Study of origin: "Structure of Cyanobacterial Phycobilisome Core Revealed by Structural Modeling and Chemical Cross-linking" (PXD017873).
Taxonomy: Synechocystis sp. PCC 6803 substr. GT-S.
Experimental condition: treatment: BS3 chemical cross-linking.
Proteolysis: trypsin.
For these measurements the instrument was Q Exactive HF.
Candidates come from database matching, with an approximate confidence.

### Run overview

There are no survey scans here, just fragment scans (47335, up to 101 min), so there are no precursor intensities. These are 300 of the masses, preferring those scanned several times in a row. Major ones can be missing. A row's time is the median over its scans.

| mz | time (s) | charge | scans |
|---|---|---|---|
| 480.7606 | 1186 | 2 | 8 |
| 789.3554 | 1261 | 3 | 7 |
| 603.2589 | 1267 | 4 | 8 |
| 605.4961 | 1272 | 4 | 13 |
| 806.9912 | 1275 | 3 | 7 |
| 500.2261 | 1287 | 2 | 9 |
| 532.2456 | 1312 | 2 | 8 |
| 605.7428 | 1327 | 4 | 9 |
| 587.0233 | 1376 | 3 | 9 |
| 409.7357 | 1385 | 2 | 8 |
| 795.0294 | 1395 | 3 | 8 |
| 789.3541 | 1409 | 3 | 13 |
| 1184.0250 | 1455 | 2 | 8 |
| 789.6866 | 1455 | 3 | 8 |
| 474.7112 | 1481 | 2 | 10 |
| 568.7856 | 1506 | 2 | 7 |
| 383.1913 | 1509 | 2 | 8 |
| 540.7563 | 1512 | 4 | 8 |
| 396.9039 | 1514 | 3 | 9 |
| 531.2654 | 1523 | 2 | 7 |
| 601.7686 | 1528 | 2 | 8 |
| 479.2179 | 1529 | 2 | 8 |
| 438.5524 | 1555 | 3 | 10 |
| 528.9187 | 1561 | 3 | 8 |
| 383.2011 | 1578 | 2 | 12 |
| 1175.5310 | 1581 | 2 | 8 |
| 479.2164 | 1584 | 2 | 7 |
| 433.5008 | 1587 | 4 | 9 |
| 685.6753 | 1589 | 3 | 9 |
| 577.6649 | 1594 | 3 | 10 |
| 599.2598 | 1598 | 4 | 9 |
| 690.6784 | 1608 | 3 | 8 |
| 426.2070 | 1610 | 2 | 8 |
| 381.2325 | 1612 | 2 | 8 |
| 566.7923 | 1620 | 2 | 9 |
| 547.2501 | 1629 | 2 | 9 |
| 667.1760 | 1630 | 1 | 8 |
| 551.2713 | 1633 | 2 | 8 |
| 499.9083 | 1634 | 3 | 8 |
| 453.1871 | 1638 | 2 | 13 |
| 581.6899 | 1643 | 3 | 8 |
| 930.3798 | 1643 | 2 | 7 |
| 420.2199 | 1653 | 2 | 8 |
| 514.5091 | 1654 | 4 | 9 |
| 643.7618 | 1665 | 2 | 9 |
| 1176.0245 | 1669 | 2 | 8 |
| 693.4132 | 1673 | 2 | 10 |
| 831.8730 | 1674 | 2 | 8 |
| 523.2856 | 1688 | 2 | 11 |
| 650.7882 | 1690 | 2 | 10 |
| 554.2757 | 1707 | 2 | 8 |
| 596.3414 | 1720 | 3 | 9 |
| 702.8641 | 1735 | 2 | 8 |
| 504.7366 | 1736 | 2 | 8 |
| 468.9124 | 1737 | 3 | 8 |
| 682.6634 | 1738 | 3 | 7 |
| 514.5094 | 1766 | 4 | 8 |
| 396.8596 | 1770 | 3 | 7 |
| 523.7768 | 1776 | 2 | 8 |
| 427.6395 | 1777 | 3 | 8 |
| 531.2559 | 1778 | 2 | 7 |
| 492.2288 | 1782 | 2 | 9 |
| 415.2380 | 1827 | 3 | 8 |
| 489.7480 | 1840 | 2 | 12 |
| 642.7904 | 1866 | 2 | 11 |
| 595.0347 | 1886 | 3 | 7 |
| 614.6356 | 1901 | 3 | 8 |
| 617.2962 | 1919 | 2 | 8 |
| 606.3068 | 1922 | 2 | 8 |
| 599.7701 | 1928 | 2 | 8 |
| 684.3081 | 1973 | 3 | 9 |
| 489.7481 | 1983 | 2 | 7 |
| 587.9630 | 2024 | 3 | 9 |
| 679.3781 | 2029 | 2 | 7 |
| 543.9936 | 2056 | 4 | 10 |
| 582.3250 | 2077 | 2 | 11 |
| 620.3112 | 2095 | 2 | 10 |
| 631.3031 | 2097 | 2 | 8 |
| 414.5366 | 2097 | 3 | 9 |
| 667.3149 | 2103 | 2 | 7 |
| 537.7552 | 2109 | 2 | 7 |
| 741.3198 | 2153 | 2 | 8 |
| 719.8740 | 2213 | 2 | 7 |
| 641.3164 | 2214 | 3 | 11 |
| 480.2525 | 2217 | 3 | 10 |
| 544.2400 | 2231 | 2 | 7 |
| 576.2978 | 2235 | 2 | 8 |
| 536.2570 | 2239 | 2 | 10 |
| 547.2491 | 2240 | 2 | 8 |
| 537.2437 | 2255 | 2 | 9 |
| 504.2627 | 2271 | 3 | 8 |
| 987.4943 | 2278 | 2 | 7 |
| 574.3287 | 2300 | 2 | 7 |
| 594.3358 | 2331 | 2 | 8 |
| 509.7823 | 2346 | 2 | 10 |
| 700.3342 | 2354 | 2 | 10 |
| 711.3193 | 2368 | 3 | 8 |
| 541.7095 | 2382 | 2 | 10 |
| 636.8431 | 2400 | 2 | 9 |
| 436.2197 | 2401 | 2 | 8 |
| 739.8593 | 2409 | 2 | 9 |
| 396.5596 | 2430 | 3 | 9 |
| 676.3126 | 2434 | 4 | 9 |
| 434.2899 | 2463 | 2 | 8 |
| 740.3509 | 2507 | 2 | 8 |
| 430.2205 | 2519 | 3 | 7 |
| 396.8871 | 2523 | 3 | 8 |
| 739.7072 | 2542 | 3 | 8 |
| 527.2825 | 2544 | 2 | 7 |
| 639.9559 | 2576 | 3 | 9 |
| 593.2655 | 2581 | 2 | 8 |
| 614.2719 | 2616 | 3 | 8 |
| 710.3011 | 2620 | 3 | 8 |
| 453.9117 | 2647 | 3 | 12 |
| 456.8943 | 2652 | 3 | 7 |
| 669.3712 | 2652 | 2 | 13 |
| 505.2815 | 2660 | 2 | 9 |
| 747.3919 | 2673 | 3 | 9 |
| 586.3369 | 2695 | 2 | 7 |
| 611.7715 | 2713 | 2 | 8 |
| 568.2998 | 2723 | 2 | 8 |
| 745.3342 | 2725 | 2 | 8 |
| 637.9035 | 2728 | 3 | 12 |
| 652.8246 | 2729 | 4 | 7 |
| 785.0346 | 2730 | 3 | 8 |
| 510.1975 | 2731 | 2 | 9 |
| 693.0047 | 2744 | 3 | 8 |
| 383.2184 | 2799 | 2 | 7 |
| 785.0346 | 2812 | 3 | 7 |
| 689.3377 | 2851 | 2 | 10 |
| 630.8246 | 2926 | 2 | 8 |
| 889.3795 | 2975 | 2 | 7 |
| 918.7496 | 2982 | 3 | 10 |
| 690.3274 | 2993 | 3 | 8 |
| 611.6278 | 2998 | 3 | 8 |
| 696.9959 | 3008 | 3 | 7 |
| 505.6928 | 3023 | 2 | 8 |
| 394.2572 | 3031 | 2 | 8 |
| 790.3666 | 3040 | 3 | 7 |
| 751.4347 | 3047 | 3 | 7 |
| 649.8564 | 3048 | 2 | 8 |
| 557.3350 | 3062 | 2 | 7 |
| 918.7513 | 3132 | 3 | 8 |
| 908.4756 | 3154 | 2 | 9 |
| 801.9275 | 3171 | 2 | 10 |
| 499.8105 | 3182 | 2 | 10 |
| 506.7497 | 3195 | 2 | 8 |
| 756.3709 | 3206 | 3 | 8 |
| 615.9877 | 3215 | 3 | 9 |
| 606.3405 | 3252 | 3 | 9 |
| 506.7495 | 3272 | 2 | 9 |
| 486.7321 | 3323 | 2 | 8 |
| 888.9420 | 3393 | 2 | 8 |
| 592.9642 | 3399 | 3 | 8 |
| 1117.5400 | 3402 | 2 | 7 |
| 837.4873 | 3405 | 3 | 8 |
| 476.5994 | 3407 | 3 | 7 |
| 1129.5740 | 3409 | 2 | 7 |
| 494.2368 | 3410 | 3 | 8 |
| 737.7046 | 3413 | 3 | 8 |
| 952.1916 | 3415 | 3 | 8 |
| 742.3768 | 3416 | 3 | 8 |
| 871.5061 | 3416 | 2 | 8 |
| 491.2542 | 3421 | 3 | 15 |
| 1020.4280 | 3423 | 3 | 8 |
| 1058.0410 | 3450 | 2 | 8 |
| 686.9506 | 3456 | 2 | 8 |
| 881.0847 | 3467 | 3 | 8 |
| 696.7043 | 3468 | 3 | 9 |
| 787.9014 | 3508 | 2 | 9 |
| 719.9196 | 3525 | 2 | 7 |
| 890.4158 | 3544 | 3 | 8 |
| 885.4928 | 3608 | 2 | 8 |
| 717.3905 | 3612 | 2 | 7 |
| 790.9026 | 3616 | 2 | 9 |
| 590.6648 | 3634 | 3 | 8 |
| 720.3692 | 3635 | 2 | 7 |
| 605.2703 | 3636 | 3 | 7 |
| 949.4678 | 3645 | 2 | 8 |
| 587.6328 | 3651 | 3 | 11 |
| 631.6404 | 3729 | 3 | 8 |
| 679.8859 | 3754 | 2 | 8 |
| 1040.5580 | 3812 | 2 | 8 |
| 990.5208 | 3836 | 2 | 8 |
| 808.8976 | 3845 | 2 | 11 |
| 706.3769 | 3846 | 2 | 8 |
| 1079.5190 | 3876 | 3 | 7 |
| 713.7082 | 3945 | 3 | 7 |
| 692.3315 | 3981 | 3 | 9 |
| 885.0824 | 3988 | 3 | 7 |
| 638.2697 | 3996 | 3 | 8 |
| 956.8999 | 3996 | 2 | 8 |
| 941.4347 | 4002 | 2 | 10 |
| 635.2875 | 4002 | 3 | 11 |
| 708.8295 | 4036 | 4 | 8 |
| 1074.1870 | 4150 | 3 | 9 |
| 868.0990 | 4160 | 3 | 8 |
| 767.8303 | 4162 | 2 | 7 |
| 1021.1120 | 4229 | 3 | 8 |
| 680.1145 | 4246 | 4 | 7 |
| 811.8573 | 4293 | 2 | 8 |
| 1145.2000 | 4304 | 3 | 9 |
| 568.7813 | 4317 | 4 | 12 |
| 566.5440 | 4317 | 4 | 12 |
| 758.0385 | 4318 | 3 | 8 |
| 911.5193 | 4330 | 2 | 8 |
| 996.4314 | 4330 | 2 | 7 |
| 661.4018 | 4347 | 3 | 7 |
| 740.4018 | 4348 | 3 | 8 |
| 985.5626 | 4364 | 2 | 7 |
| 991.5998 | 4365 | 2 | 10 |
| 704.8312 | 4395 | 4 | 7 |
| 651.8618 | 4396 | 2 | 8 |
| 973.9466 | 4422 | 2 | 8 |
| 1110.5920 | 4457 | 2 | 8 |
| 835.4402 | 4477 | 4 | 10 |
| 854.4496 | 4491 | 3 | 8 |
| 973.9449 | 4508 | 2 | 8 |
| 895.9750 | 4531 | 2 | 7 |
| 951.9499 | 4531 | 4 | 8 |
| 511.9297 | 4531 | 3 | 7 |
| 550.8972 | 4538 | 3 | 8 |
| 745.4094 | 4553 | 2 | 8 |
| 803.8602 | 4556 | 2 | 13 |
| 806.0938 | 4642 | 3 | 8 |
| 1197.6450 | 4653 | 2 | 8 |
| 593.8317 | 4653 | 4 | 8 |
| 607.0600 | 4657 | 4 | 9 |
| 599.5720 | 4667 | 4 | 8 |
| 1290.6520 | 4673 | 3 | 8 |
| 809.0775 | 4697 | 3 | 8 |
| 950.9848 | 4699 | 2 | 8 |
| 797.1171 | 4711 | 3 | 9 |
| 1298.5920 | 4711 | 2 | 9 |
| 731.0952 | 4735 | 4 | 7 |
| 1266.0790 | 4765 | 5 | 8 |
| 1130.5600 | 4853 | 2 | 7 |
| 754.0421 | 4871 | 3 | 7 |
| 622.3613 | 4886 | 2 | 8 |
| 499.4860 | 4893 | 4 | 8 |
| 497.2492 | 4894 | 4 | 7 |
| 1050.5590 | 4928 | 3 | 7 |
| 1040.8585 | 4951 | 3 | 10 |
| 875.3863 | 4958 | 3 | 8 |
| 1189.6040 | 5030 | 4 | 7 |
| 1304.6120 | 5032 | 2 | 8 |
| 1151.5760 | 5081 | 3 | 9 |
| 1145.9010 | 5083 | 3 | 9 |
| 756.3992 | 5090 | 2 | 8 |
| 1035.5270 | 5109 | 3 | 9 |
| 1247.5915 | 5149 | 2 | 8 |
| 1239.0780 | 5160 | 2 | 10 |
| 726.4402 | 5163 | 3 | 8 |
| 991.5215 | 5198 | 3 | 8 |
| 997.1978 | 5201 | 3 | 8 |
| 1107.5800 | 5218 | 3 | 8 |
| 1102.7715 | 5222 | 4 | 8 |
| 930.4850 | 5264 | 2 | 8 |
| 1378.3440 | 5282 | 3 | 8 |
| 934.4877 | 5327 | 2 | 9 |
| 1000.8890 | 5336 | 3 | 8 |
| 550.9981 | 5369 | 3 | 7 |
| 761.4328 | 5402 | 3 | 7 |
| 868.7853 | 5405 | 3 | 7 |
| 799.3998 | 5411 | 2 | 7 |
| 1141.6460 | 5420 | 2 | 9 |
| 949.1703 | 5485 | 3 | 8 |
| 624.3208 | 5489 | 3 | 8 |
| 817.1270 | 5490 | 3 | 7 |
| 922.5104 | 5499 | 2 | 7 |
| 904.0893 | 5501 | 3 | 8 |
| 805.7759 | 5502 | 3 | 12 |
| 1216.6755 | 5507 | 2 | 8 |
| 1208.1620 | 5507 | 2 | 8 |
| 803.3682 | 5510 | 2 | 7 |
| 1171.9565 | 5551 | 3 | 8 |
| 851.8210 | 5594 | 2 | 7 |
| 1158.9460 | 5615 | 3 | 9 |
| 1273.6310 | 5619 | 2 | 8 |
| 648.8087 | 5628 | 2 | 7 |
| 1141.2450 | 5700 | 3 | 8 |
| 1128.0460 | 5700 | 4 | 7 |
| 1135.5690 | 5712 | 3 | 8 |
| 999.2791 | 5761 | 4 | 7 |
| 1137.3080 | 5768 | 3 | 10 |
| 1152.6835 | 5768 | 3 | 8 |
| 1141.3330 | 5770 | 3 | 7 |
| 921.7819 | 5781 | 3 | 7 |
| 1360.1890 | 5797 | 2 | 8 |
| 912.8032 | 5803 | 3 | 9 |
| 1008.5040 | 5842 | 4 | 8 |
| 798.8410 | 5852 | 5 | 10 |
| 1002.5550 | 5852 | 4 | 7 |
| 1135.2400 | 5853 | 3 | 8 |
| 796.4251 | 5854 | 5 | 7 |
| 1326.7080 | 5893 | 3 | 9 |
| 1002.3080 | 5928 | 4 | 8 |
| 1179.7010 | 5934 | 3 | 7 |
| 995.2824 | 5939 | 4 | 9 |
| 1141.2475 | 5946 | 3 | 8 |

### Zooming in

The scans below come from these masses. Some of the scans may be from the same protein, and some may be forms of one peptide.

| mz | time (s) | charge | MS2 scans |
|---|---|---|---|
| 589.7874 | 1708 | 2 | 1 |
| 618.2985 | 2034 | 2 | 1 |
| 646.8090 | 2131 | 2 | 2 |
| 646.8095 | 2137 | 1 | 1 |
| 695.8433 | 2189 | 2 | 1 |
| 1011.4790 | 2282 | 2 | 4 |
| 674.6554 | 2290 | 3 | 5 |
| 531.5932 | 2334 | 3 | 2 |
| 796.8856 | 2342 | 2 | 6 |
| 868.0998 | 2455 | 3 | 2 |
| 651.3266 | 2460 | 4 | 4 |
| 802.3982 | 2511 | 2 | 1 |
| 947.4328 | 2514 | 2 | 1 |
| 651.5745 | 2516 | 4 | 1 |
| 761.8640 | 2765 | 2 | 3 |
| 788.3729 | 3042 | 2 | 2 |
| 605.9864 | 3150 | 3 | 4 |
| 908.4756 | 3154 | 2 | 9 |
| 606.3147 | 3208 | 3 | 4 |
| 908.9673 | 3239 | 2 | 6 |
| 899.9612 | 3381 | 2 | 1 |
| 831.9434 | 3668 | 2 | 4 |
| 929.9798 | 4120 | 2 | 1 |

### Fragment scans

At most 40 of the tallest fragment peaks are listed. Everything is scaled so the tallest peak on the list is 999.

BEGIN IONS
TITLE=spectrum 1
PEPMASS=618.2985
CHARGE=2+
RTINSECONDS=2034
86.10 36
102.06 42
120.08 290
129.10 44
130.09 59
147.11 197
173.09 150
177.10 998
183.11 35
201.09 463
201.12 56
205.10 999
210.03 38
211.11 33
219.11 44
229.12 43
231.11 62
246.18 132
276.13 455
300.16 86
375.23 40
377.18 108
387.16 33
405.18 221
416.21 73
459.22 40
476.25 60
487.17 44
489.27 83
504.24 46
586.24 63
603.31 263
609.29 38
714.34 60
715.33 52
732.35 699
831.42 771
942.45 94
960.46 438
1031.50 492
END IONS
Peak identities:
* 147.11 = y1
* 246.18 = y2
* 375.23 = y3
* 489.27 = y4
* 603.31 = y5
* 732.35 = y6
* 831.42 = y7
* 416.21 = y7²⁺
* 960.46 = y8
* 1031.50 = y9
* 205.10 = b2
* 276.13 = b3
* 405.18 = b4
* 504.24 = b5
* 129.10 = y1-H2O
* 130.09 = y1-NH3
* 714.34 = y6-H2O
* 942.45 = y8-H2O
* 387.16 = b4-H2O
* 177.10 = a2
* 377.18 = a4
* 476.25 = a5
* 609.29 = precursor-H2O²⁺
* 173.09 = internal AE-CO
* 201.09 = internal AE
* 201.12 = internal EV-CO
* 211.11 = internal EV-H2O
* 219.11 = internal FA
* 229.12 = internal EV
* 300.16 = internal AEV
* 487.17 = internal ENNE
* 102.06 = Imm-E
* 120.08 = Imm-F
Peptide call: GFAEVENNEVK
Match probability: 0.99
Protein: ATP synthase epsilon chain (atpC, P26533)

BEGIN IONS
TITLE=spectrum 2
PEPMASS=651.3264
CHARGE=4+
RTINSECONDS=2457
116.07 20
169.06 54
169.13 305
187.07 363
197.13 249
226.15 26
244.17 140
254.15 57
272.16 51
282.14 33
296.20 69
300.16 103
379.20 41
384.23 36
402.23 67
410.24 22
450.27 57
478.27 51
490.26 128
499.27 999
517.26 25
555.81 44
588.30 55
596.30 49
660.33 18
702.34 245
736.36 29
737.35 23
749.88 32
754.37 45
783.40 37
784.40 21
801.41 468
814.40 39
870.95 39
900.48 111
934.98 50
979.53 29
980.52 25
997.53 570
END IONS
Peak identities:
* 749.88 = y13²⁺
* 814.40 = y14²⁺
* 870.95 = y15²⁺
* 934.98 = y17²⁺
Peptide call: QAYTAAQGALEEANRGEDKPNQLK
Match probability: 0.60
Protein: ATP synthase epsilon chain (atpC, P26533), if the peptide is right

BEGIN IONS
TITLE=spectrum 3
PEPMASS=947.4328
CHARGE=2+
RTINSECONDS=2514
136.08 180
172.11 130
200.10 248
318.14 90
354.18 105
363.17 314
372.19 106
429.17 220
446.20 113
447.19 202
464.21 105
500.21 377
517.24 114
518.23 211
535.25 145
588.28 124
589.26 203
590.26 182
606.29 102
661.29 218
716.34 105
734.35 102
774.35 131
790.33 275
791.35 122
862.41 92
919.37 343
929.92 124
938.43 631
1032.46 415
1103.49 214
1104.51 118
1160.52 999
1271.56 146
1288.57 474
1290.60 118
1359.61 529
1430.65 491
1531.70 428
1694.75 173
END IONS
Peak identities:
* 590.26 = y5
* 661.29 = y6
* 790.33 = y7
* 919.37 = y8
* 1032.46 = y9
* 1103.49 = y10
* 1160.52 = y11
* 1288.57 = y12
* 1359.61 = y13
* 1430.65 = y14
* 1531.70 = y15
* 1694.75 = y16
* 200.10 = b2
* 363.17 = b3
* 464.21 = b4
* 535.25 = b5
* 606.29 = b6
* 734.35 = b7
* 862.41 = b9
* 1271.56 = y12-NH3
* 446.20 = b4-H2O
* 447.19 = b4-NH3
* 517.24 = b5-H2O
* 518.23 = b5-NH3
* 588.28 = b6-H2O
* 589.26 = b6-NH3
* 716.34 = b7-H2O
* 774.35 = b8-NH3
* 172.11 = a2
* 938.43 = precursor-H2O²⁺
* 372.19 = internal TAAQ
* 136.08 = Imm-Y
Peptide call: QAYTAAQGALEEANRGED
Match probability: 0.99
Protein: ATP synthase epsilon chain (atpC, P26533)

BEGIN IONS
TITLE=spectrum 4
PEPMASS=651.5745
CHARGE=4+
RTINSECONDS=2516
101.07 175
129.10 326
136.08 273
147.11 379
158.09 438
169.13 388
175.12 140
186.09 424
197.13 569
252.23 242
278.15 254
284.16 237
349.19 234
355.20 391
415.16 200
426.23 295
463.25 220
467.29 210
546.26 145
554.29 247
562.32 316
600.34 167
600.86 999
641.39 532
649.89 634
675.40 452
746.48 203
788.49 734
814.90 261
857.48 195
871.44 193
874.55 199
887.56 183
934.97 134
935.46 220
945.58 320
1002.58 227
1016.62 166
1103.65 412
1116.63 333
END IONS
Peak identities:
* 147.11 = y1
* 600.34 = y5
* 814.90 = y14²⁺
* 871.44 = y15²⁺
* 935.46 = y17²⁺
* 129.10 = y1-H2O
* 101.07 = a1
* 136.08 = Imm-Y
Peptide call: QAYTAAQGALEEANRGEDKPN[Deamidated]QLK
Match probability: 0.40
Close rivals: QAYTAAQGALEEANRGEDKPNQ[Deamidated]LK (0.15)
The site of the modification is ambiguous.
Protein: ATP synthase epsilon chain (atpC, P26533), if the peptide is right

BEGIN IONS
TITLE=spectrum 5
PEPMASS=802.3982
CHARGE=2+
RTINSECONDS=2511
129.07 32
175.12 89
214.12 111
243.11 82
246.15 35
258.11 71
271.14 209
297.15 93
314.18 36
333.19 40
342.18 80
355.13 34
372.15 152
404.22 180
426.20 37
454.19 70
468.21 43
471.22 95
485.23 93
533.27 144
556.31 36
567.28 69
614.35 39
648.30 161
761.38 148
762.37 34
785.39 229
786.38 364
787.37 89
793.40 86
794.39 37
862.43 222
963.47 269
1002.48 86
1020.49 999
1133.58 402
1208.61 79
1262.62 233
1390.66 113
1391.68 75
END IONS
Peak identities:
* 175.12 = y1
* 246.15 = y2
* 333.19 = y3
* 533.27 = y5
* 648.30 = y6
* 761.38 = y7
* 862.43 = y8
* 963.47 = y9
* 1020.49 = y10
* 1133.58 = y11
* 1262.62 = y12
* 1390.66 = y14
* 214.12 = b2
* 271.14 = b3
* 342.18 = b4
* 471.22 = b5
* 1002.48 = y10-H2O
* 454.19 = b5-NH3
* 567.28 = b6-NH3
* 314.18 = a4
* 793.40 = precursor-H2O²⁺
* 129.07 = internal GA
* 243.11 = internal NGA
* 258.11 = internal GAE
* 372.15 = internal NGAE
Peptide call: VNGAELGTTIDAESAR
Match probability: 0.99
Protein: ATP synthase epsilon chain (atpC, P26533)

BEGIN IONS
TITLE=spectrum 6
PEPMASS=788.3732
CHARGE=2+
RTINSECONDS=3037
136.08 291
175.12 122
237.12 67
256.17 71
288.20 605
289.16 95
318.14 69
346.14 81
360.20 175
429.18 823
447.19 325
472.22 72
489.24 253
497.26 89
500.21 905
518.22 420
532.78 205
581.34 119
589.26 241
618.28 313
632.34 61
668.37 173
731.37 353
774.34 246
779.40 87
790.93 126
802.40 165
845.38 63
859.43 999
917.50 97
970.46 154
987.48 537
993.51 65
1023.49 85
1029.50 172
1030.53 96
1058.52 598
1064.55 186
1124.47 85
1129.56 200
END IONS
Peak identities:
* 175.12 = y1
* 289.16 = y2
* 360.20 = y3
* 489.24 = y4
* 618.28 = y5
* 731.37 = y6
* 802.40 = y7
* 859.43 = y8
* 987.48 = y9
* 1058.52 = y10
* 1129.56 = y11
* 346.14 = b3
* 447.19 = b4
* 518.22 = b5
* 589.26 = b6
* 774.34 = b8
* 845.38 = b9
* 472.22 = y4-NH3
* 970.46 = y9-NH3
* 429.18 = b4-H2O
* 500.21 = b5-H2O
* 318.14 = a3
* 136.08 = Imm-Y
Peptide call: [Gln->pyro-Glu]-QAYTAAQGALEEANR
Match probability: 0.99
Protein: ATP synthase epsilon chain (atpC, P26533)

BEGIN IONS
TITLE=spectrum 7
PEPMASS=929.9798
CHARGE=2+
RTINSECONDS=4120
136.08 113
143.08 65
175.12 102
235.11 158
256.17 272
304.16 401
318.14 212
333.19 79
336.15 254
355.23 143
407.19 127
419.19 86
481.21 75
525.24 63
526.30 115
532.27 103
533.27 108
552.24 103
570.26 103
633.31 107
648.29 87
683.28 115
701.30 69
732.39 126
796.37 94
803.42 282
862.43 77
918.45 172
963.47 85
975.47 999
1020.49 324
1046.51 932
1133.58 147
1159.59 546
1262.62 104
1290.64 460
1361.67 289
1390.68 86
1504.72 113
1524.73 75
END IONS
Against scan 5, this peptide measures about 255.16 Da heavier. Recurring here: that scan's y5, y6, y8, y9, y10, y11, y12 and y14. Moved by the same mass: scan 5's b3 to 526.30 (b5 here).
Peak identities:
* 175.12 = y1
* 333.19 = y3
* 533.27 = y5
* 648.29 = y6
* 862.43 = y8
* 963.47 = y9
* 1020.49 = y10
* 1133.58 = y11
* 1262.62 = y12
* 1390.68 = y14
* 1504.72 = y15
* 143.08 = b1
* 256.17 = b2
* 355.23 = b3
* 526.30 = b5
Peptide call: [Carbamyl]-VLVNGAELGTTIDAESAR
Match probability: 0.90
Protein: ATP synthase epsilon chain (atpC, P26533)

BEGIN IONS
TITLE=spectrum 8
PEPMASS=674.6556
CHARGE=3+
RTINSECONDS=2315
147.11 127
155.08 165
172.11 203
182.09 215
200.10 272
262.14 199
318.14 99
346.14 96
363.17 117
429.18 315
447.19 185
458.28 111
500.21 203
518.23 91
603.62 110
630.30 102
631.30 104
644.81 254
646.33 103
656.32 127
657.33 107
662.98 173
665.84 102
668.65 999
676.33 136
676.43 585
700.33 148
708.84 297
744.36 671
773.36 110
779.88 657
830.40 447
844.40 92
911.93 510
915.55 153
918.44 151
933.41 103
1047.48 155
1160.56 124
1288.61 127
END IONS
Compared with scan 3, this peptide measures about 128.09 Da heavier. The peaks in common include that scan's b2 and b3. Moved by the same mass: scan 3's y7 to 918.44 (y8 here), y8 to 1047.48 (y9 here), y9 to 1160.56 (y10 here), y11 to 1288.61 (y12 here).
Peak identities:
* 147.11 = y1
* 262.14 = y2
* 918.44 = y8
* 1047.48 = y9
* 1160.56 = y10
* 1288.61 = y12
* 644.81 = y12²⁺
* 708.84 = y13²⁺
* 744.36 = y14²⁺
* 779.88 = y15²⁺
* 830.40 = y16²⁺
* 911.93 = y17²⁺
* 200.10 = b2
* 363.17 = b3
* 700.33 = y6-H2O
* 182.09 = b2-H2O
* 346.14 = b3-NH3
* 447.19 = b4-NH3
* 518.23 = b5-NH3
* 773.36 = b8-H2O
* 844.40 = b9-H2O
* 172.11 = a2
* 668.65 = precursor-H2O³⁺
Peptide call: QAYTAAQGALEEANRGEDK
Match probability: 0.99
Protein: ATP synthase epsilon chain (atpC, P26533)

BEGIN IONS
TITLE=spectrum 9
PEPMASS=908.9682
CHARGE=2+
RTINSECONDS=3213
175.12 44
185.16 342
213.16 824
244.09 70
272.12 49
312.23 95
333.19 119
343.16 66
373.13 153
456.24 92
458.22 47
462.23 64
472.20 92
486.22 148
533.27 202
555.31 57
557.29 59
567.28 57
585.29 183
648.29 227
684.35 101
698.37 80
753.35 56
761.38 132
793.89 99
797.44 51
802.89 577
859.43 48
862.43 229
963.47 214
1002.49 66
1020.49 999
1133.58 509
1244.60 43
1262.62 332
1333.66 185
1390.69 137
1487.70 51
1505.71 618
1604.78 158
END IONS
Relative to scan 7, this peptide measures about 42.02 Da lighter. The peaks in common include scan 7's y5, y6, y8, y9, y10, y11, y12 and y14.
Peak identities:
* 175.12 = y1
* 333.19 = y3
* 462.23 = y4
* 533.27 = y5
* 648.29 = y6
* 761.38 = y7
* 862.43 = y8
* 963.47 = y9
* 1020.49 = y10
* 1133.58 = y11
* 1262.62 = y12
* 1333.66 = y13
* 1390.69 = y14
* 1505.71 = y15
* 753.35 = y15²⁺
* 1604.78 = y16
* 802.89 = y16²⁺
* 859.43 = y17²⁺
* 213.16 = b2
* 312.23 = b3
* 555.31 = b6
* 684.35 = b7
* 797.44 = b8
* 1002.49 = y10-H2O
* 1244.60 = y12-H2O
* 1487.70 = y15-H2O
* 793.89 = y16-H2O²⁺
* 185.16 = a2
* 244.09 = internal N[Deamidated]GA
* 272.12 = internal VN[Deamidated]G
* 343.16 = internal VN[Deamidated]GA
* 373.13 = internal N[Deamidated]GAE
Peptide call: VLVN[Deamidated]GAELGTTIDAESAR
Match probability: 0.99
Protein: ATP synthase epsilon chain (atpC, P26533)

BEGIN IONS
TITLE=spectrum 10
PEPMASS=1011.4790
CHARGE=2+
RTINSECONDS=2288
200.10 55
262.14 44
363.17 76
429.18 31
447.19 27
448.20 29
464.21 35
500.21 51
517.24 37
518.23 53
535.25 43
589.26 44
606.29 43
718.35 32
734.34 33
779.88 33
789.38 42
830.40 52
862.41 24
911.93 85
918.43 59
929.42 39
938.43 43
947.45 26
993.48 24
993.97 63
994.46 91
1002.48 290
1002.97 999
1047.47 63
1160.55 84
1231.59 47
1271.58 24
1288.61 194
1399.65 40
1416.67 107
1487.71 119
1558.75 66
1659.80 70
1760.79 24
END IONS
The same neutral mass as scan 8, at another charge and at about the same time. Recurring here: that scan's y2, y8, y9, y10, y12, y15²⁺, y16²⁺ and y17²⁺.
Peak identities:
* 262.14 = y2
* 448.20 = y4
* 718.35 = y6
* 789.38 = y7
* 918.43 = y8
* 1047.47 = y9
* 1160.55 = y10
* 1231.59 = y11
* 1288.61 = y12
* 1416.67 = y13
* 1487.71 = y14
* 1558.75 = y15
* 779.88 = y15²⁺
* 1659.80 = y16
* 830.40 = y16²⁺
* 911.93 = y17²⁺
* 947.45 = y18²⁺
* 200.10 = b2
* 363.17 = b3
* 464.21 = b4
* 535.25 = b5
* 606.29 = b6
* 734.34 = b7
* 862.41 = b9
* 938.43 = b18²⁺
* 1271.58 = y12-NH3
* 1399.65 = y13-NH3
* 447.19 = b4-NH3
* 517.24 = b5-H2O
* 518.23 = b5-NH3
* 589.26 = b6-NH3
* 929.42 = b18-H2O²⁺
* 1002.48 = precursor-H2O²⁺
* 1002.97 = precursor-NH3²⁺
Peptide call: QAYTAAQGALEEANRGEDK
Match probability: 0.99
Protein: ATP synthase epsilon chain (atpC, P26533)

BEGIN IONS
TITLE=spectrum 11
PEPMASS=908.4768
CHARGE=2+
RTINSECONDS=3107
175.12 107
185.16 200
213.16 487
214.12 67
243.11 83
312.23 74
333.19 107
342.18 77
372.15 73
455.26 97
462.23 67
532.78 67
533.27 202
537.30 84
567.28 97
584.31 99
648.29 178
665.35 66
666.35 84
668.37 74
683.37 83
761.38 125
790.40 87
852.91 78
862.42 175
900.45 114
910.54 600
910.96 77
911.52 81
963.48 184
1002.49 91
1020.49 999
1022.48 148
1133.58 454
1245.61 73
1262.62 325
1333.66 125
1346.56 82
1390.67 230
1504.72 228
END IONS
Compared with scan 9, the neutral mass is about 0.98 Da lighter. Recurring here: that scan's y7, y8, y9, y10, y11, y12, y13 and y14. Moved by the same mass: that scan's b7 to 683.37, y15 to 1504.72.
Peak identities:
* 175.12 = y1
* 333.19 = y3
* 462.23 = y4
* 533.27 = y5
* 648.29 = y6
* 761.38 = y7
* 862.42 = y8
* 963.48 = y9
* 1020.49 = y10
* 1133.58 = y11
* 1262.62 = y12
* 1333.66 = y13
* 1390.67 = y14
* 1504.72 = y15
* 213.16 = b2
* 312.23 = b3
* 683.37 = b7
* 1002.49 = y10-H2O
* 537.30 = b6-NH3
* 665.35 = b7-H2O
* 666.35 = b7-NH3
* 185.16 = a2
* 214.12 = internal VN
* 243.11 = internal NGA
* 342.18 = internal VNGA
* 372.15 = internal NGAE
Peptide call: VLVNGAELGTTIDAESAR
Match probability: 0.99
Protein: ATP synthase epsilon chain (atpC, P26533)

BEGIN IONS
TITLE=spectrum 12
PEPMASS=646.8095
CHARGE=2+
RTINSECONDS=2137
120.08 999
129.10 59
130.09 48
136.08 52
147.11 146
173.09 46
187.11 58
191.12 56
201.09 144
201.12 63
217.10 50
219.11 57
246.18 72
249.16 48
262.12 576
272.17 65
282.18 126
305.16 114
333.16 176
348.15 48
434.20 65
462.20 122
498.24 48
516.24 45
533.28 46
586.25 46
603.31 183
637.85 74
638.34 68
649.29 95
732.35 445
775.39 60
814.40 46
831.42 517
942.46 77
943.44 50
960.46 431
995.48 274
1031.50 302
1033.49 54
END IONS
Against scan 1, this peptide measures about 57.02 Da heavier. The peaks in common include that scan's y1, y2, y5, y6, y7, y8 and y9. Shifted by that mass: scan 1's b2 to 262.12 (b3 here), b3 to 333.16 (b4 here), b4 to 462.20 (b5 here).
Peak identities:
* 147.11 = y1
* 246.18 = y2
* 603.31 = y5
* 732.35 = y6
* 831.42 = y7
* 960.46 = y8
* 1031.50 = y9
* 262.12 = b3
* 333.16 = b4
* 462.20 = b5
* 129.10 = y1-H2O
* 130.09 = y1-NH3
* 814.40 = y7-NH3
* 942.46 = y8-H2O
* 943.44 = y8-NH3
* 305.16 = a4
* 434.20 = a5
* 173.09 = internal AE-CO
* 191.12 = internal FA-CO
* 201.09 = internal AE
* 219.11 = internal FA
* 348.15 = internal FAE
* 120.08 = Imm-F
Peptide call: GGFAEVENNEVK
Match probability: 0.99
Protein: ATP synthase epsilon chain (atpC, P26533)

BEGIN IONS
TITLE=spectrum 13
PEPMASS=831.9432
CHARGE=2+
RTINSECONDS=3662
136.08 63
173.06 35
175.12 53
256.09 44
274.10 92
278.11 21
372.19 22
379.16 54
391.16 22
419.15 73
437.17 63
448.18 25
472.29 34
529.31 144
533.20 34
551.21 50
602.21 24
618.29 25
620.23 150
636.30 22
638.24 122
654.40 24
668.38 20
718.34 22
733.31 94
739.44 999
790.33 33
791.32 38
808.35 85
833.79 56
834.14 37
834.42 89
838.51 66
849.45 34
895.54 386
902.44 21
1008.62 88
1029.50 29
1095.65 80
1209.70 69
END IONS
Peak identities: no ion series assigned
Peptide call: no confident match

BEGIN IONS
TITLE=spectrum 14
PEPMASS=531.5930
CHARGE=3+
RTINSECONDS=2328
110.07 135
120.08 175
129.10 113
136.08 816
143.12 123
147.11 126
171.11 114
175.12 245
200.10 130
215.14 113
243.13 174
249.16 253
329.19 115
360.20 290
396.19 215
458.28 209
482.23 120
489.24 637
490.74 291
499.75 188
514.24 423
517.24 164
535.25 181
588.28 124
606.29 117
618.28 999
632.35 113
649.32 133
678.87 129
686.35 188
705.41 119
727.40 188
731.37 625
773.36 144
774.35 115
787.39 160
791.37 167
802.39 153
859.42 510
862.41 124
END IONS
Relative to scan 6, this peptide measures about 17.03 Da heavier. Recurring here: that scan's y1, y3, y4, y5, y6 and y8. Moved by the same mass: scan 6's b5 to 535.25, b6 to 606.29, b8 to 791.37, b9 to 862.41.
Peak identities:
* 175.12 = y1
* 360.20 = y3
* 489.24 = y4
* 618.28 = y5
* 731.37 = y6
* 859.42 = y8
* 200.10 = b2
* 535.25 = b5
* 606.29 = b6
* 791.37 = b8
* 862.41 = b9
* 517.24 = b5-H2O
* 588.28 = b6-H2O
* 773.36 = b8-H2O
* 215.14 = internal LE-CO
* 243.13 = internal LE
* 136.08 = Imm-Y
Peptide call: QAYTAAQGALEEANR
Match probability: 0.99
Protein: ATP synthase epsilon chain (atpC, P26533)

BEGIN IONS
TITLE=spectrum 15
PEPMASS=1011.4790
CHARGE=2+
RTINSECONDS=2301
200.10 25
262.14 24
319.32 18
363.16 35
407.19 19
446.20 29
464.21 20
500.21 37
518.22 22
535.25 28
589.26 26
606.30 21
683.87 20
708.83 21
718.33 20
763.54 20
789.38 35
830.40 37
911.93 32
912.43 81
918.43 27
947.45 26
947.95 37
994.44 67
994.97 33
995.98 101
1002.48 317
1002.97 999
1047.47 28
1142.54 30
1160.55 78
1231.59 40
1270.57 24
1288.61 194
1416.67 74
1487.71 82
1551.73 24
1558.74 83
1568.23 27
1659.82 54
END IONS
The same precursor as scan 10 and at about the same time. Recurring here: that scan's y11, y12, y13, y14, y15, y16²⁺, y17²⁺ and y18²⁺.
Peak identities:
* 262.14 = y2
* 789.38 = y7
* 918.43 = y8
* 1047.47 = y9
* 1160.55 = y10
* 1231.59 = y11
* 1288.61 = y12
* 1416.67 = y13
* 708.83 = y13²⁺
* 1487.71 = y14
* 1558.74 = y15
* 830.40 = y16²⁺
* 911.93 = y17²⁺
* 947.45 = y18²⁺
* 200.10 = b2
* 363.16 = b3
* 464.21 = b4
* 535.25 = b5
* 606.30 = b6
* 1142.54 = y10-H2O
* 446.20 = b4-H2O
* 518.22 = b5-NH3
* 589.26 = b6-NH3
* 1002.48 = precursor-H2O²⁺
* 1002.97 = precursor-NH3²⁺
* 407.19 = internal AYTA
* 947.95 = y18²⁺ isotope
Peptide call: QAYTAAQGALEEANRGEDK
Match probability: 0.99
Protein: ATP synthase epsilon chain (atpC, P26533)

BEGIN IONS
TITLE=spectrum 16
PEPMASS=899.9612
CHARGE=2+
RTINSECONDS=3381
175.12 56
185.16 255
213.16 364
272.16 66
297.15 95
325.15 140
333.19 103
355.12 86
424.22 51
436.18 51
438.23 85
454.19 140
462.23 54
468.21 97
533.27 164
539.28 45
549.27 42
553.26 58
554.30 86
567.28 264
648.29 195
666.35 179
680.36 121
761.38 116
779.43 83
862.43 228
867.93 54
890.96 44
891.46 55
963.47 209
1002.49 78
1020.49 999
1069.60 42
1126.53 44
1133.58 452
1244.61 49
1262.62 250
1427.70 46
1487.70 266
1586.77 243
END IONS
Against scan 11, the neutral mass is about 17.03 Da lighter. The peaks in common include scan 11's y5, y6, y7, y8, y9, y10, y11 and y12. Shifted by that mass: that scan's b7 to 666.35, y15 to 1487.70.
Peak identities:
* 175.12 = y1
* 333.19 = y3
* 462.23 = y4
* 533.27 = y5
* 648.29 = y6
* 761.38 = y7
* 862.43 = y8
* 963.47 = y9
* 1020.49 = y10
* 1133.58 = y11
* 1262.62 = y12
* 1487.70 = y15
* 1586.77 = y16
* 213.16 = b2
* 666.35 = b7
* 779.43 = b8
* 1002.49 = y10-H2O
* 1244.61 = y12-H2O
* 185.16 = a2
* 890.96 = precursor-H2O²⁺
* 272.16 = internal LGT
* 325.15 = internal VN[Ammonia-loss]GA
* 355.12 = internal N[Ammonia-loss]GAE
* 891.46 = precursor-H2O²⁺ isotope
Peptide call: VLVN[Ammonia-loss]GAELGTTIDAESAR
Match probability: 0.70
Protein: ATP synthase epsilon chain (atpC, P26533), if the peptide is right

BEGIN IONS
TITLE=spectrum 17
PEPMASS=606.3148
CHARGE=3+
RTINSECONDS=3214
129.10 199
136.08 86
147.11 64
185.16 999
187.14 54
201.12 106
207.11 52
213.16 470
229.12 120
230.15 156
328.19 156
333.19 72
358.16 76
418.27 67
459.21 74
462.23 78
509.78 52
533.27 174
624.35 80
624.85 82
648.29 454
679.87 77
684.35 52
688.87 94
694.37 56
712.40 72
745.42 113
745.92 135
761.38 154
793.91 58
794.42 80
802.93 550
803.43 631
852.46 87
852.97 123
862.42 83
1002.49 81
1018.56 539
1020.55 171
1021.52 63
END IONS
Same neutral mass as scan 9, in a different charge state and at about the same time. Recurring here: that scan's b2, b7, y3, y4, y5, y6, y7 and y8.
Peak identities:
* 333.19 = y3
* 462.23 = y4
* 533.27 = y5
* 648.29 = y6
* 761.38 = y7
* 862.42 = y8
* 213.16 = b2
* 684.35 = b7
* 1002.49 = y10-H2O
* 185.16 = a2
* 328.19 = internal LVN[Deamidated]
Peptide call: VLVN[Deamidated]GAELGTTIDAESAR
Match probability: 0.85
Protein: ATP synthase epsilon chain (atpC, P26533)

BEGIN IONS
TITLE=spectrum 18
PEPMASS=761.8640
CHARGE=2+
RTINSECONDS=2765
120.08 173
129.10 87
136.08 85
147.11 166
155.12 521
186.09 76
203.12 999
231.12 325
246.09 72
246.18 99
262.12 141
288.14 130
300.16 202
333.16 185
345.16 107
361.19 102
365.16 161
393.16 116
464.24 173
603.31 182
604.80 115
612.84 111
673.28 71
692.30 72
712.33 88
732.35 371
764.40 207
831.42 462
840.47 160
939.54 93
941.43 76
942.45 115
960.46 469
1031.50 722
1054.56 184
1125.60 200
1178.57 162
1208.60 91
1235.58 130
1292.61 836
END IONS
Against scan 12, the neutral mass is about 230.11 Da heavier. The peaks in common include scan 12's y1, y2, y5, y6, y7, y8 and y9. Moved by the same mass: that scan's b5 to 692.30 (b7 here).
Peak identities:
* 147.11 = y1
* 246.18 = y2
* 603.31 = y5
* 732.35 = y6
* 831.42 = y7
* 960.46 = y8
* 1031.50 = y9
* 1178.57 = y10
* 1235.58 = y11
* 1292.61 = y12
* 712.33 = y13²⁺
* 231.12 = b2
* 288.14 = b3
* 345.16 = b4
* 692.30 = b7
* 129.10 = y1-H2O
* 942.45 = y8-H2O
* 203.12 = a2
* 246.09 = internal MGG
* 262.12 = internal GGF
* 300.16 = internal AEV
* 333.16 = internal GGFA
* 393.16 = internal MGGF
* 120.08 = Imm-F
Peptide call: VMGGFAEVENNEVK
Match probability: 0.99
Protein: ATP synthase epsilon chain (atpC, P26533)

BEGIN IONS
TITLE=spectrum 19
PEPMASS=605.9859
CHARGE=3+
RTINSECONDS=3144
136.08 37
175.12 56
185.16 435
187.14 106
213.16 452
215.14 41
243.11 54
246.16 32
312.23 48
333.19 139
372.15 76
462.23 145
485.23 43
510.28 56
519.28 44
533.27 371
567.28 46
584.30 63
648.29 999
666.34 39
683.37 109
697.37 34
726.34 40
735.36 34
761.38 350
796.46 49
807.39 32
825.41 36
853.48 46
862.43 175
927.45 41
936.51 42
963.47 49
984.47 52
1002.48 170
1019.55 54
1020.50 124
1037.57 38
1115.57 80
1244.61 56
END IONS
The same neutral mass as scan 11, at another charge. Shared peaks include scan 11's y3, y4, y5, y6, y7, y8, y9 and y10.
Peak identities:
* 175.12 = y1
* 246.16 = y2
* 333.19 = y3
* 462.23 = y4
* 533.27 = y5
* 648.29 = y6
* 761.38 = y7
* 862.43 = y8
* 963.47 = y9
* 1020.50 = y10
* 213.16 = b2
* 312.23 = b3
* 683.37 = b7
* 796.46 = b8
* 853.48 = b9
* 1002.48 = y10-H2O
* 1115.57 = y11-H2O
* 1244.61 = y12-H2O
* 666.34 = b7-NH3
* 936.51 = b10-H2O
* 1037.57 = b11-H2O
* 185.16 = a2
* 187.14 = internal TI-CO
* 215.14 = internal TI
* 243.11 = internal NGA
* 372.15 = internal NGAE
Peptide call: VLVNGAELGTTIDAESAR
Match probability: 0.99
Protein: ATP synthase epsilon chain (atpC, P26533)

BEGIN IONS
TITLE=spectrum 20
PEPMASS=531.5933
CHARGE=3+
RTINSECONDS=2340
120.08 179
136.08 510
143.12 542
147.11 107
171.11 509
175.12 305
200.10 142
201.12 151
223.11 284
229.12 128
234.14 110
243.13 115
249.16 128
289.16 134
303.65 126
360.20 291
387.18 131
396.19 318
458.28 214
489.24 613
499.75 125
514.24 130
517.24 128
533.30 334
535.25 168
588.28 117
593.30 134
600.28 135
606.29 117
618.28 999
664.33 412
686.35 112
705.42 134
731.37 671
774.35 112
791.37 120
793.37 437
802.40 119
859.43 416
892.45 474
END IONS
Same precursor as scan 14 and at about the same time. Recurring here: that scan's b6, b8, y1, y3, y4, y5, y6 and y8.
Peak identities:
* 175.12 = y1
* 289.16 = y2
* 360.20 = y3
* 489.24 = y4
* 618.28 = y5
* 731.37 = y6
* 802.40 = y7
* 859.43 = y8
* 200.10 = b2
* 535.25 = b5
* 606.29 = b6
* 791.37 = b8
* 600.28 = y5-H2O
* 517.24 = b5-H2O
* 588.28 = b6-H2O
* 243.13 = internal LE
* 136.08 = Imm-Y
Peptide call: QAYTAAQGALEEANR
Match probability: 0.99
Protein: ATP synthase epsilon chain (atpC, P26533)

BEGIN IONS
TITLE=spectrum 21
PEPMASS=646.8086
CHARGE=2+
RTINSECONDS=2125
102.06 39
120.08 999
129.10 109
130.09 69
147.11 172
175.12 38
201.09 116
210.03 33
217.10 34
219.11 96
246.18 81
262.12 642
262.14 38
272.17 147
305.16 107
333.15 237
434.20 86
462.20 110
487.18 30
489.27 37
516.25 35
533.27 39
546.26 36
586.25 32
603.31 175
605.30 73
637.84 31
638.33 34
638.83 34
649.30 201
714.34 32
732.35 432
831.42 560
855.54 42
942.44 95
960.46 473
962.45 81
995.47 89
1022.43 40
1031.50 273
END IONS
Same precursor as scan 12 and at about the same time. The peaks in common include scan 12's b5, y1, y2, y5, y6, y7, y8 and y9.
Peak identities:
* 147.11 = y1
* 246.18 = y2
* 489.27 = y4
* 603.31 = y5
* 732.35 = y6
* 831.42 = y7
* 960.46 = y8
* 1031.50 = y9
* 262.12 = b3
* 333.15 = b4
* 462.20 = b5
* 129.10 = y1-H2O
* 130.09 = y1-NH3
* 714.34 = y6-H2O
* 942.44 = y8-H2O
* 305.16 = a4
* 434.20 = a5
* 201.09 = internal AE
* 219.11 = internal FA
* 487.18 = internal ENNE
* 102.06 = Imm-E
* 120.08 = Imm-F
Peptide call: GGFAEVENNEVK
Match probability: 0.99
Protein: ATP synthase epsilon chain (atpC, P26533)

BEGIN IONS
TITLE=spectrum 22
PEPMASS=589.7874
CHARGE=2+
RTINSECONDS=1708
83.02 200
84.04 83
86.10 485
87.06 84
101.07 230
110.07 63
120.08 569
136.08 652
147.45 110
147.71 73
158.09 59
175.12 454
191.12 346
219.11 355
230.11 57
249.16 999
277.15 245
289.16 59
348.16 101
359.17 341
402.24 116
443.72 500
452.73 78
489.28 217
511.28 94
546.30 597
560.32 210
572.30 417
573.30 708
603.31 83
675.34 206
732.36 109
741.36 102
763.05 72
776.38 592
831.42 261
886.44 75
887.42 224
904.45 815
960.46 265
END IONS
Compared with scan 1, the neutral mass is about 57.02 Da lighter. Shared peaks include scan 1's y4, y5, y6, y7 and y8. Shifted by that mass: scan 1's b3 to 219.11 (b2 here), b4 to 348.16 (b3 here).
Peak identities:
* 489.28 = y4
* 603.31 = y5
* 732.36 = y6
* 831.42 = y7
* 960.46 = y8
* 219.11 = b2
* 348.16 = b3
* 191.12 = a2
* 84.04 = Imm-E-H2O
* 87.06 = Imm-N
* 120.08 = Imm-F
Peptide call: FAEVENNEVK
Match probability: 0.99
Protein: ATP synthase epsilon chain (atpC, P26533)

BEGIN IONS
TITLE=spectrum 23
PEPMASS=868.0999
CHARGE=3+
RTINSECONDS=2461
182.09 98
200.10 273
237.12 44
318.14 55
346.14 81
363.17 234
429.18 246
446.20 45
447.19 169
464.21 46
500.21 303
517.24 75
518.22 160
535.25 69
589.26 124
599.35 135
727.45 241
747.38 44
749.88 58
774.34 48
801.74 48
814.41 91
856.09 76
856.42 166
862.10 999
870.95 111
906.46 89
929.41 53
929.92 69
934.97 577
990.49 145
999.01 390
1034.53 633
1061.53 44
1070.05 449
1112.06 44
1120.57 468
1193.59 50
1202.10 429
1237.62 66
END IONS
Against scan 8, this peptide measures about 580.33 Da heavier. The peaks in common include scan 8's b2 and b3. Shifted by that mass, divided by the ion's charge: that scan's y1 to 727.45 (y6 here), y12²⁺ to 934.97 (y17²⁺ here), y13²⁺ to 999.01 (y18²⁺ here), y14²⁺ to 1034.53 (y19²⁺ here), y15²⁺ to 1070.05 (y20²⁺ here).
Peak identities:
* 599.35 = y5
* 727.45 = y6
* 749.88 = y13²⁺
* 814.41 = y14²⁺
* 870.95 = y15²⁺
* 906.46 = y16²⁺
* 934.97 = y17²⁺
* 999.01 = y18²⁺
* 1034.53 = y19²⁺
* 1070.05 = y20²⁺
* 1120.57 = y21²⁺
* 747.38 = y21³⁺
* 1202.10 = y22²⁺
* 801.74 = y22³⁺
* 1237.62 = y23²⁺
* 200.10 = b2
* 363.17 = b3
* 464.21 = b4
* 535.25 = b5
* 990.49 = y18-NH3²⁺
* 1061.53 = y20-NH3²⁺
* 1112.06 = y21-NH3²⁺
* 1193.59 = y22-NH3²⁺
* 182.09 = b2-H2O
* 346.14 = b3-NH3
* 446.20 = b4-H2O
* 447.19 = b4-NH3
* 517.24 = b5-H2O
* 518.22 = b5-NH3
* 589.26 = b6-NH3
* 774.34 = b8-NH3
* 929.41 = b18-H2O²⁺
* 929.92 = b18-NH3²⁺
* 862.10 = precursor-H2O³⁺
Peptide call: QAYTAAQGALEEANRGEDKPNQLK
Match probability: 0.99
Protein: ATP synthase epsilon chain (atpC, P26533)

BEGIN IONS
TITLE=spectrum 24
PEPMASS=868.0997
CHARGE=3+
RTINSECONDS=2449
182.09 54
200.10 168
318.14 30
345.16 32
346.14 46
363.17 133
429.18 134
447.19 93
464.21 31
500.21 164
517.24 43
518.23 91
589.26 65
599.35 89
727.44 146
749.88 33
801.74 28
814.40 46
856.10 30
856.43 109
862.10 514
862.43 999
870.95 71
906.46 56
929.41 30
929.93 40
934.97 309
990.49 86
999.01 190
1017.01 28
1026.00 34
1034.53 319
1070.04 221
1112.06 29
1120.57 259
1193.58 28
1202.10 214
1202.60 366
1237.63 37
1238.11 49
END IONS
Same precursor as scan 23 and at about the same time. Shared peaks include scan 23's y17²⁺, y18²⁺, y19²⁺, y20²⁺, y21²⁺, y22²⁺, y22³⁺ and y23²⁺.
Peak identities:
* 599.35 = y5
* 727.44 = y6
* 749.88 = y13²⁺
* 814.40 = y14²⁺
* 870.95 = y15²⁺
* 906.46 = y16²⁺
* 934.97 = y17²⁺
* 999.01 = y18²⁺
* 1034.53 = y19²⁺
* 1070.04 = y20²⁺
* 1120.57 = y21²⁺
* 1202.10 = y22²⁺
* 801.74 = y22³⁺
* 1237.63 = y23²⁺
* 200.10 = b2
* 363.17 = b3
* 464.21 = b4
* 990.49 = y18-NH3²⁺
* 1026.00 = y19-NH3²⁺
* 1112.06 = y21-NH3²⁺
* 1193.58 = y22-NH3²⁺
* 182.09 = b2-H2O
* 345.16 = b3-H2O
* 346.14 = b3-NH3
* 447.19 = b4-NH3
* 517.24 = b5-H2O
* 518.23 = b5-NH3
* 589.26 = b6-NH3
* 929.41 = b18-H2O²⁺
* 862.10 = precursor-H2O³⁺
* 862.43 = precursor-NH3³⁺
* 1202.60 = y22²⁺ isotope
Peptide call: QAYTAAQGALEEANRGEDKPNQLK
Match probability: 0.99
Protein: ATP synthase epsilon chain (atpC, P26533)

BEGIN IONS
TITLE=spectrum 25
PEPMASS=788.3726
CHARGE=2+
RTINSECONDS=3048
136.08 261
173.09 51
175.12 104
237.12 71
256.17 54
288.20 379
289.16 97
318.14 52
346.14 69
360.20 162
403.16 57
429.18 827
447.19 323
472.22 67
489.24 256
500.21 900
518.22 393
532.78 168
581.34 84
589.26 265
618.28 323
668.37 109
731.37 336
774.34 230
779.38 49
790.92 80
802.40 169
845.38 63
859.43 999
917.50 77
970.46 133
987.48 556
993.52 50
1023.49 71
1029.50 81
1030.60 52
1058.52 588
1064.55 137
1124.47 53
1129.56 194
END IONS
The same precursor as scan 6 and at about the same time. Shared peaks include scan 6's y4, y5, y6, y7, y8, y9, y10 and y11.
Peak identities:
* 175.12 = y1
* 289.16 = y2
* 360.20 = y3
* 489.24 = y4
* 618.28 = y5
* 731.37 = y6
* 802.40 = y7
* 859.43 = y8
* 987.48 = y9
* 1058.52 = y10
* 1129.56 = y11
* 346.14 = b3
* 447.19 = b4
* 518.22 = b5
* 589.26 = b6
* 774.34 = b8
* 845.38 = b9
* 970.46 = y9-NH3
* 429.18 = b4-H2O
* 500.21 = b5-H2O
* 318.14 = a3
* 173.09 = internal TA
* 136.08 = Imm-Y
Peptide call: [Gln->pyro-Glu]-QAYTAAQGALEEANR
Match probability: 0.99
Protein: ATP synthase epsilon chain (atpC, P26533)

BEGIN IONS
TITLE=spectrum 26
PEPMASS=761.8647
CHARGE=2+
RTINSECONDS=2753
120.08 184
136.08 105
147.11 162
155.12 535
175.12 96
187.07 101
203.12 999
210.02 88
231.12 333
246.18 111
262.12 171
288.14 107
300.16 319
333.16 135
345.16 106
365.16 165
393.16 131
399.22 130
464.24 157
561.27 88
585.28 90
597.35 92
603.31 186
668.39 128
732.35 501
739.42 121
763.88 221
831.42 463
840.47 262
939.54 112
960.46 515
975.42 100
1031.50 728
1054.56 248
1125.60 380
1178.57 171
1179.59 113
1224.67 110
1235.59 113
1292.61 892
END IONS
The same precursor as scan 18 and at about the same time. Shared peaks include that scan's y5, y6, y7, y8, y9, y10, y11 and y12.
Peak identities:
* 147.11 = y1
* 246.18 = y2
* 603.31 = y5
* 732.35 = y6
* 831.42 = y7
* 960.46 = y8
* 1031.50 = y9
* 1178.57 = y10
* 1235.59 = y11
* 1292.61 = y12
* 231.12 = b2
* 288.14 = b3
* 345.16 = b4
* 203.12 = a2
* 262.12 = internal GGF
* 300.16 = internal AEV
* 333.16 = internal GGFA
* 393.16 = internal MGGF
* 120.08 = Imm-F
Peptide call: VMGGFAEVENNEVK
Match probability: 0.99
Protein: ATP synthase epsilon chain (atpC, P26533)

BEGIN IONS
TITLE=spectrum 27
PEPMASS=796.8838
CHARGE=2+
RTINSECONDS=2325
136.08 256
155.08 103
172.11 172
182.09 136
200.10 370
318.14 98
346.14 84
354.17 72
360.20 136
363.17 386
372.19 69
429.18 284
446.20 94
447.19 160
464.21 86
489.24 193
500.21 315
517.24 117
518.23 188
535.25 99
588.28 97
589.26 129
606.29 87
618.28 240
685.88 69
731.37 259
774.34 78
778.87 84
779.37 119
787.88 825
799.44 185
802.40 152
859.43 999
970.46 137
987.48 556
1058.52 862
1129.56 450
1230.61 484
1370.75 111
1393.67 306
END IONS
Same neutral mass as scan 14, in a different charge state and at about the same time. Shared peaks include scan 14's b2, b5, b6, y3, y4, y5, y6 and y8.
Peak identities:
* 360.20 = y3
* 489.24 = y4
* 618.28 = y5
* 731.37 = y6
* 802.40 = y7
* 859.43 = y8
* 987.48 = y9
* 1058.52 = y10
* 1129.56 = y11
* 1230.61 = y12
* 1393.67 = y13
* 200.10 = b2
* 363.17 = b3
* 464.21 = b4
* 535.25 = b5
* 606.29 = b6
* 970.46 = y9-NH3
* 182.09 = b2-H2O
* 346.14 = b3-NH3
* 446.20 = b4-H2O
* 447.19 = b4-NH3
* 517.24 = b5-H2O
* 518.23 = b5-NH3
* 588.28 = b6-H2O
* 589.26 = b6-NH3
* 774.34 = b8-NH3
* 172.11 = a2
* 787.88 = precursor-H2O²⁺
* 372.19 = internal TAAQ
* 136.08 = Imm-Y
Peptide call: QAYTAAQGALEEANR
Match probability: 0.99
Protein: ATP synthase epsilon chain (atpC, P26533)

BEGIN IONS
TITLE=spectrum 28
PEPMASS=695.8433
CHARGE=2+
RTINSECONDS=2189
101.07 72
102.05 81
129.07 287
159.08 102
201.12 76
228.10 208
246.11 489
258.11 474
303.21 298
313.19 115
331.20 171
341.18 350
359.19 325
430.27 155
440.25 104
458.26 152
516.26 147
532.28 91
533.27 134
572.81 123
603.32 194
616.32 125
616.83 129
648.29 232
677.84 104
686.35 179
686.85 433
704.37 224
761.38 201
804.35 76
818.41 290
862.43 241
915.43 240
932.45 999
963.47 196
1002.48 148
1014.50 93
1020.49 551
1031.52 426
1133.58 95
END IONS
Against scan 5, this peptide measures about 213.11 Da lighter. Recurring here: scan 5's y5, y6, y7, y8, y9, y10 and y11. Moved by the same mass: scan 5's b4 to 129.07 (b2 here), b5 to 258.11 (b3 here).
Peak identities:
* 533.27 = y5
* 648.29 = y6
* 761.38 = y7
* 862.43 = y8
* 963.47 = y9
* 1020.49 = y10
* 1133.58 = y11
* 129.07 = b2
* 258.11 = b3
* 1002.48 = y10-H2O
* 101.07 = a2
* 102.05 = Imm-E
Peptide call: GAELGTTIDAESAR
Match probability: 0.99
Protein: ATP synthase epsilon chain (atpC, P26533)

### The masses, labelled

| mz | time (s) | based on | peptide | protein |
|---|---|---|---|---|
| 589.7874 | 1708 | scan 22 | FAEVENNEVK | atpC |
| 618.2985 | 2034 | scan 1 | GFAEVENNEVK | atpC |
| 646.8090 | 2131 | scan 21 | GGFAEVENNEVK | atpC |
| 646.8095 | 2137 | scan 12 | GGFAEVENNEVK | atpC |
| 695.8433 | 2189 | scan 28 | GAELGTTIDAESAR | atpC |
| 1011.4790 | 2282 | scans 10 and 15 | QAYTAAQGALEEANRGEDK | atpC |
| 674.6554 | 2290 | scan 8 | QAYTAAQGALEEANRGEDK | atpC |
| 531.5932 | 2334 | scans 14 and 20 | QAYTAAQGALEEANR | atpC |
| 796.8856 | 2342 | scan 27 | QAYTAAQGALEEANR | atpC |
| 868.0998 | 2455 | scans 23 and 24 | QAYTAAQGALEEANRGEDKPNQLK | atpC |
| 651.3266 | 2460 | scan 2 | QAYTAAQGALEEANRGEDKPNQLK (uncertain) | atpC, if the peptide is right |
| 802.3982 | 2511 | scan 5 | VNGAELGTTIDAESAR | atpC |
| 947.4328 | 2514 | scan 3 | QAYTAAQGALEEANRGED | atpC |
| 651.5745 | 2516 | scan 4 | QAYTAAQGALEEANRGEDKPN[Deamidated]QLK (only a guess) | atpC, if the peptide is right |
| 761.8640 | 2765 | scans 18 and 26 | VMGGFAEVENNEVK | atpC |
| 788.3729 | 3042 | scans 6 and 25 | [Gln->pyro-Glu]-QAYTAAQGALEEANR | atpC |
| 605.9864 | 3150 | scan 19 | VLVNGAELGTTIDAESAR | atpC |
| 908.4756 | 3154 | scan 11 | VLVNGAELGTTIDAESAR | atpC |
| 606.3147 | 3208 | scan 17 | VLVN[Deamidated]GAELGTTIDAESAR | atpC |
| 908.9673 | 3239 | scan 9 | VLVN[Deamidated]GAELGTTIDAESAR | atpC |
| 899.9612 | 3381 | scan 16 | VLVN[Ammonia-loss]GAELGTTIDAESAR (uncertain) | atpC, if the peptide is right |
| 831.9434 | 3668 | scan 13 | not assigned | - |
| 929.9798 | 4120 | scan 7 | [Carbamyl]-VLVNGAELGTTIDAESAR | atpC |

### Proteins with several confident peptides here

- Scans 1, 3, 5, 6, 7, 8, 9, 10, 11, 12, 14, 15, 17, 18, 19, 20, 21, 22, 23, 24, 25, 26, 27 and 28: 11 peptides of ATP synthase epsilon chain (atpC, P26533). These scans cover residues 62-117 of its 136 residues. Scans 2, 4 and 16 may belong here too.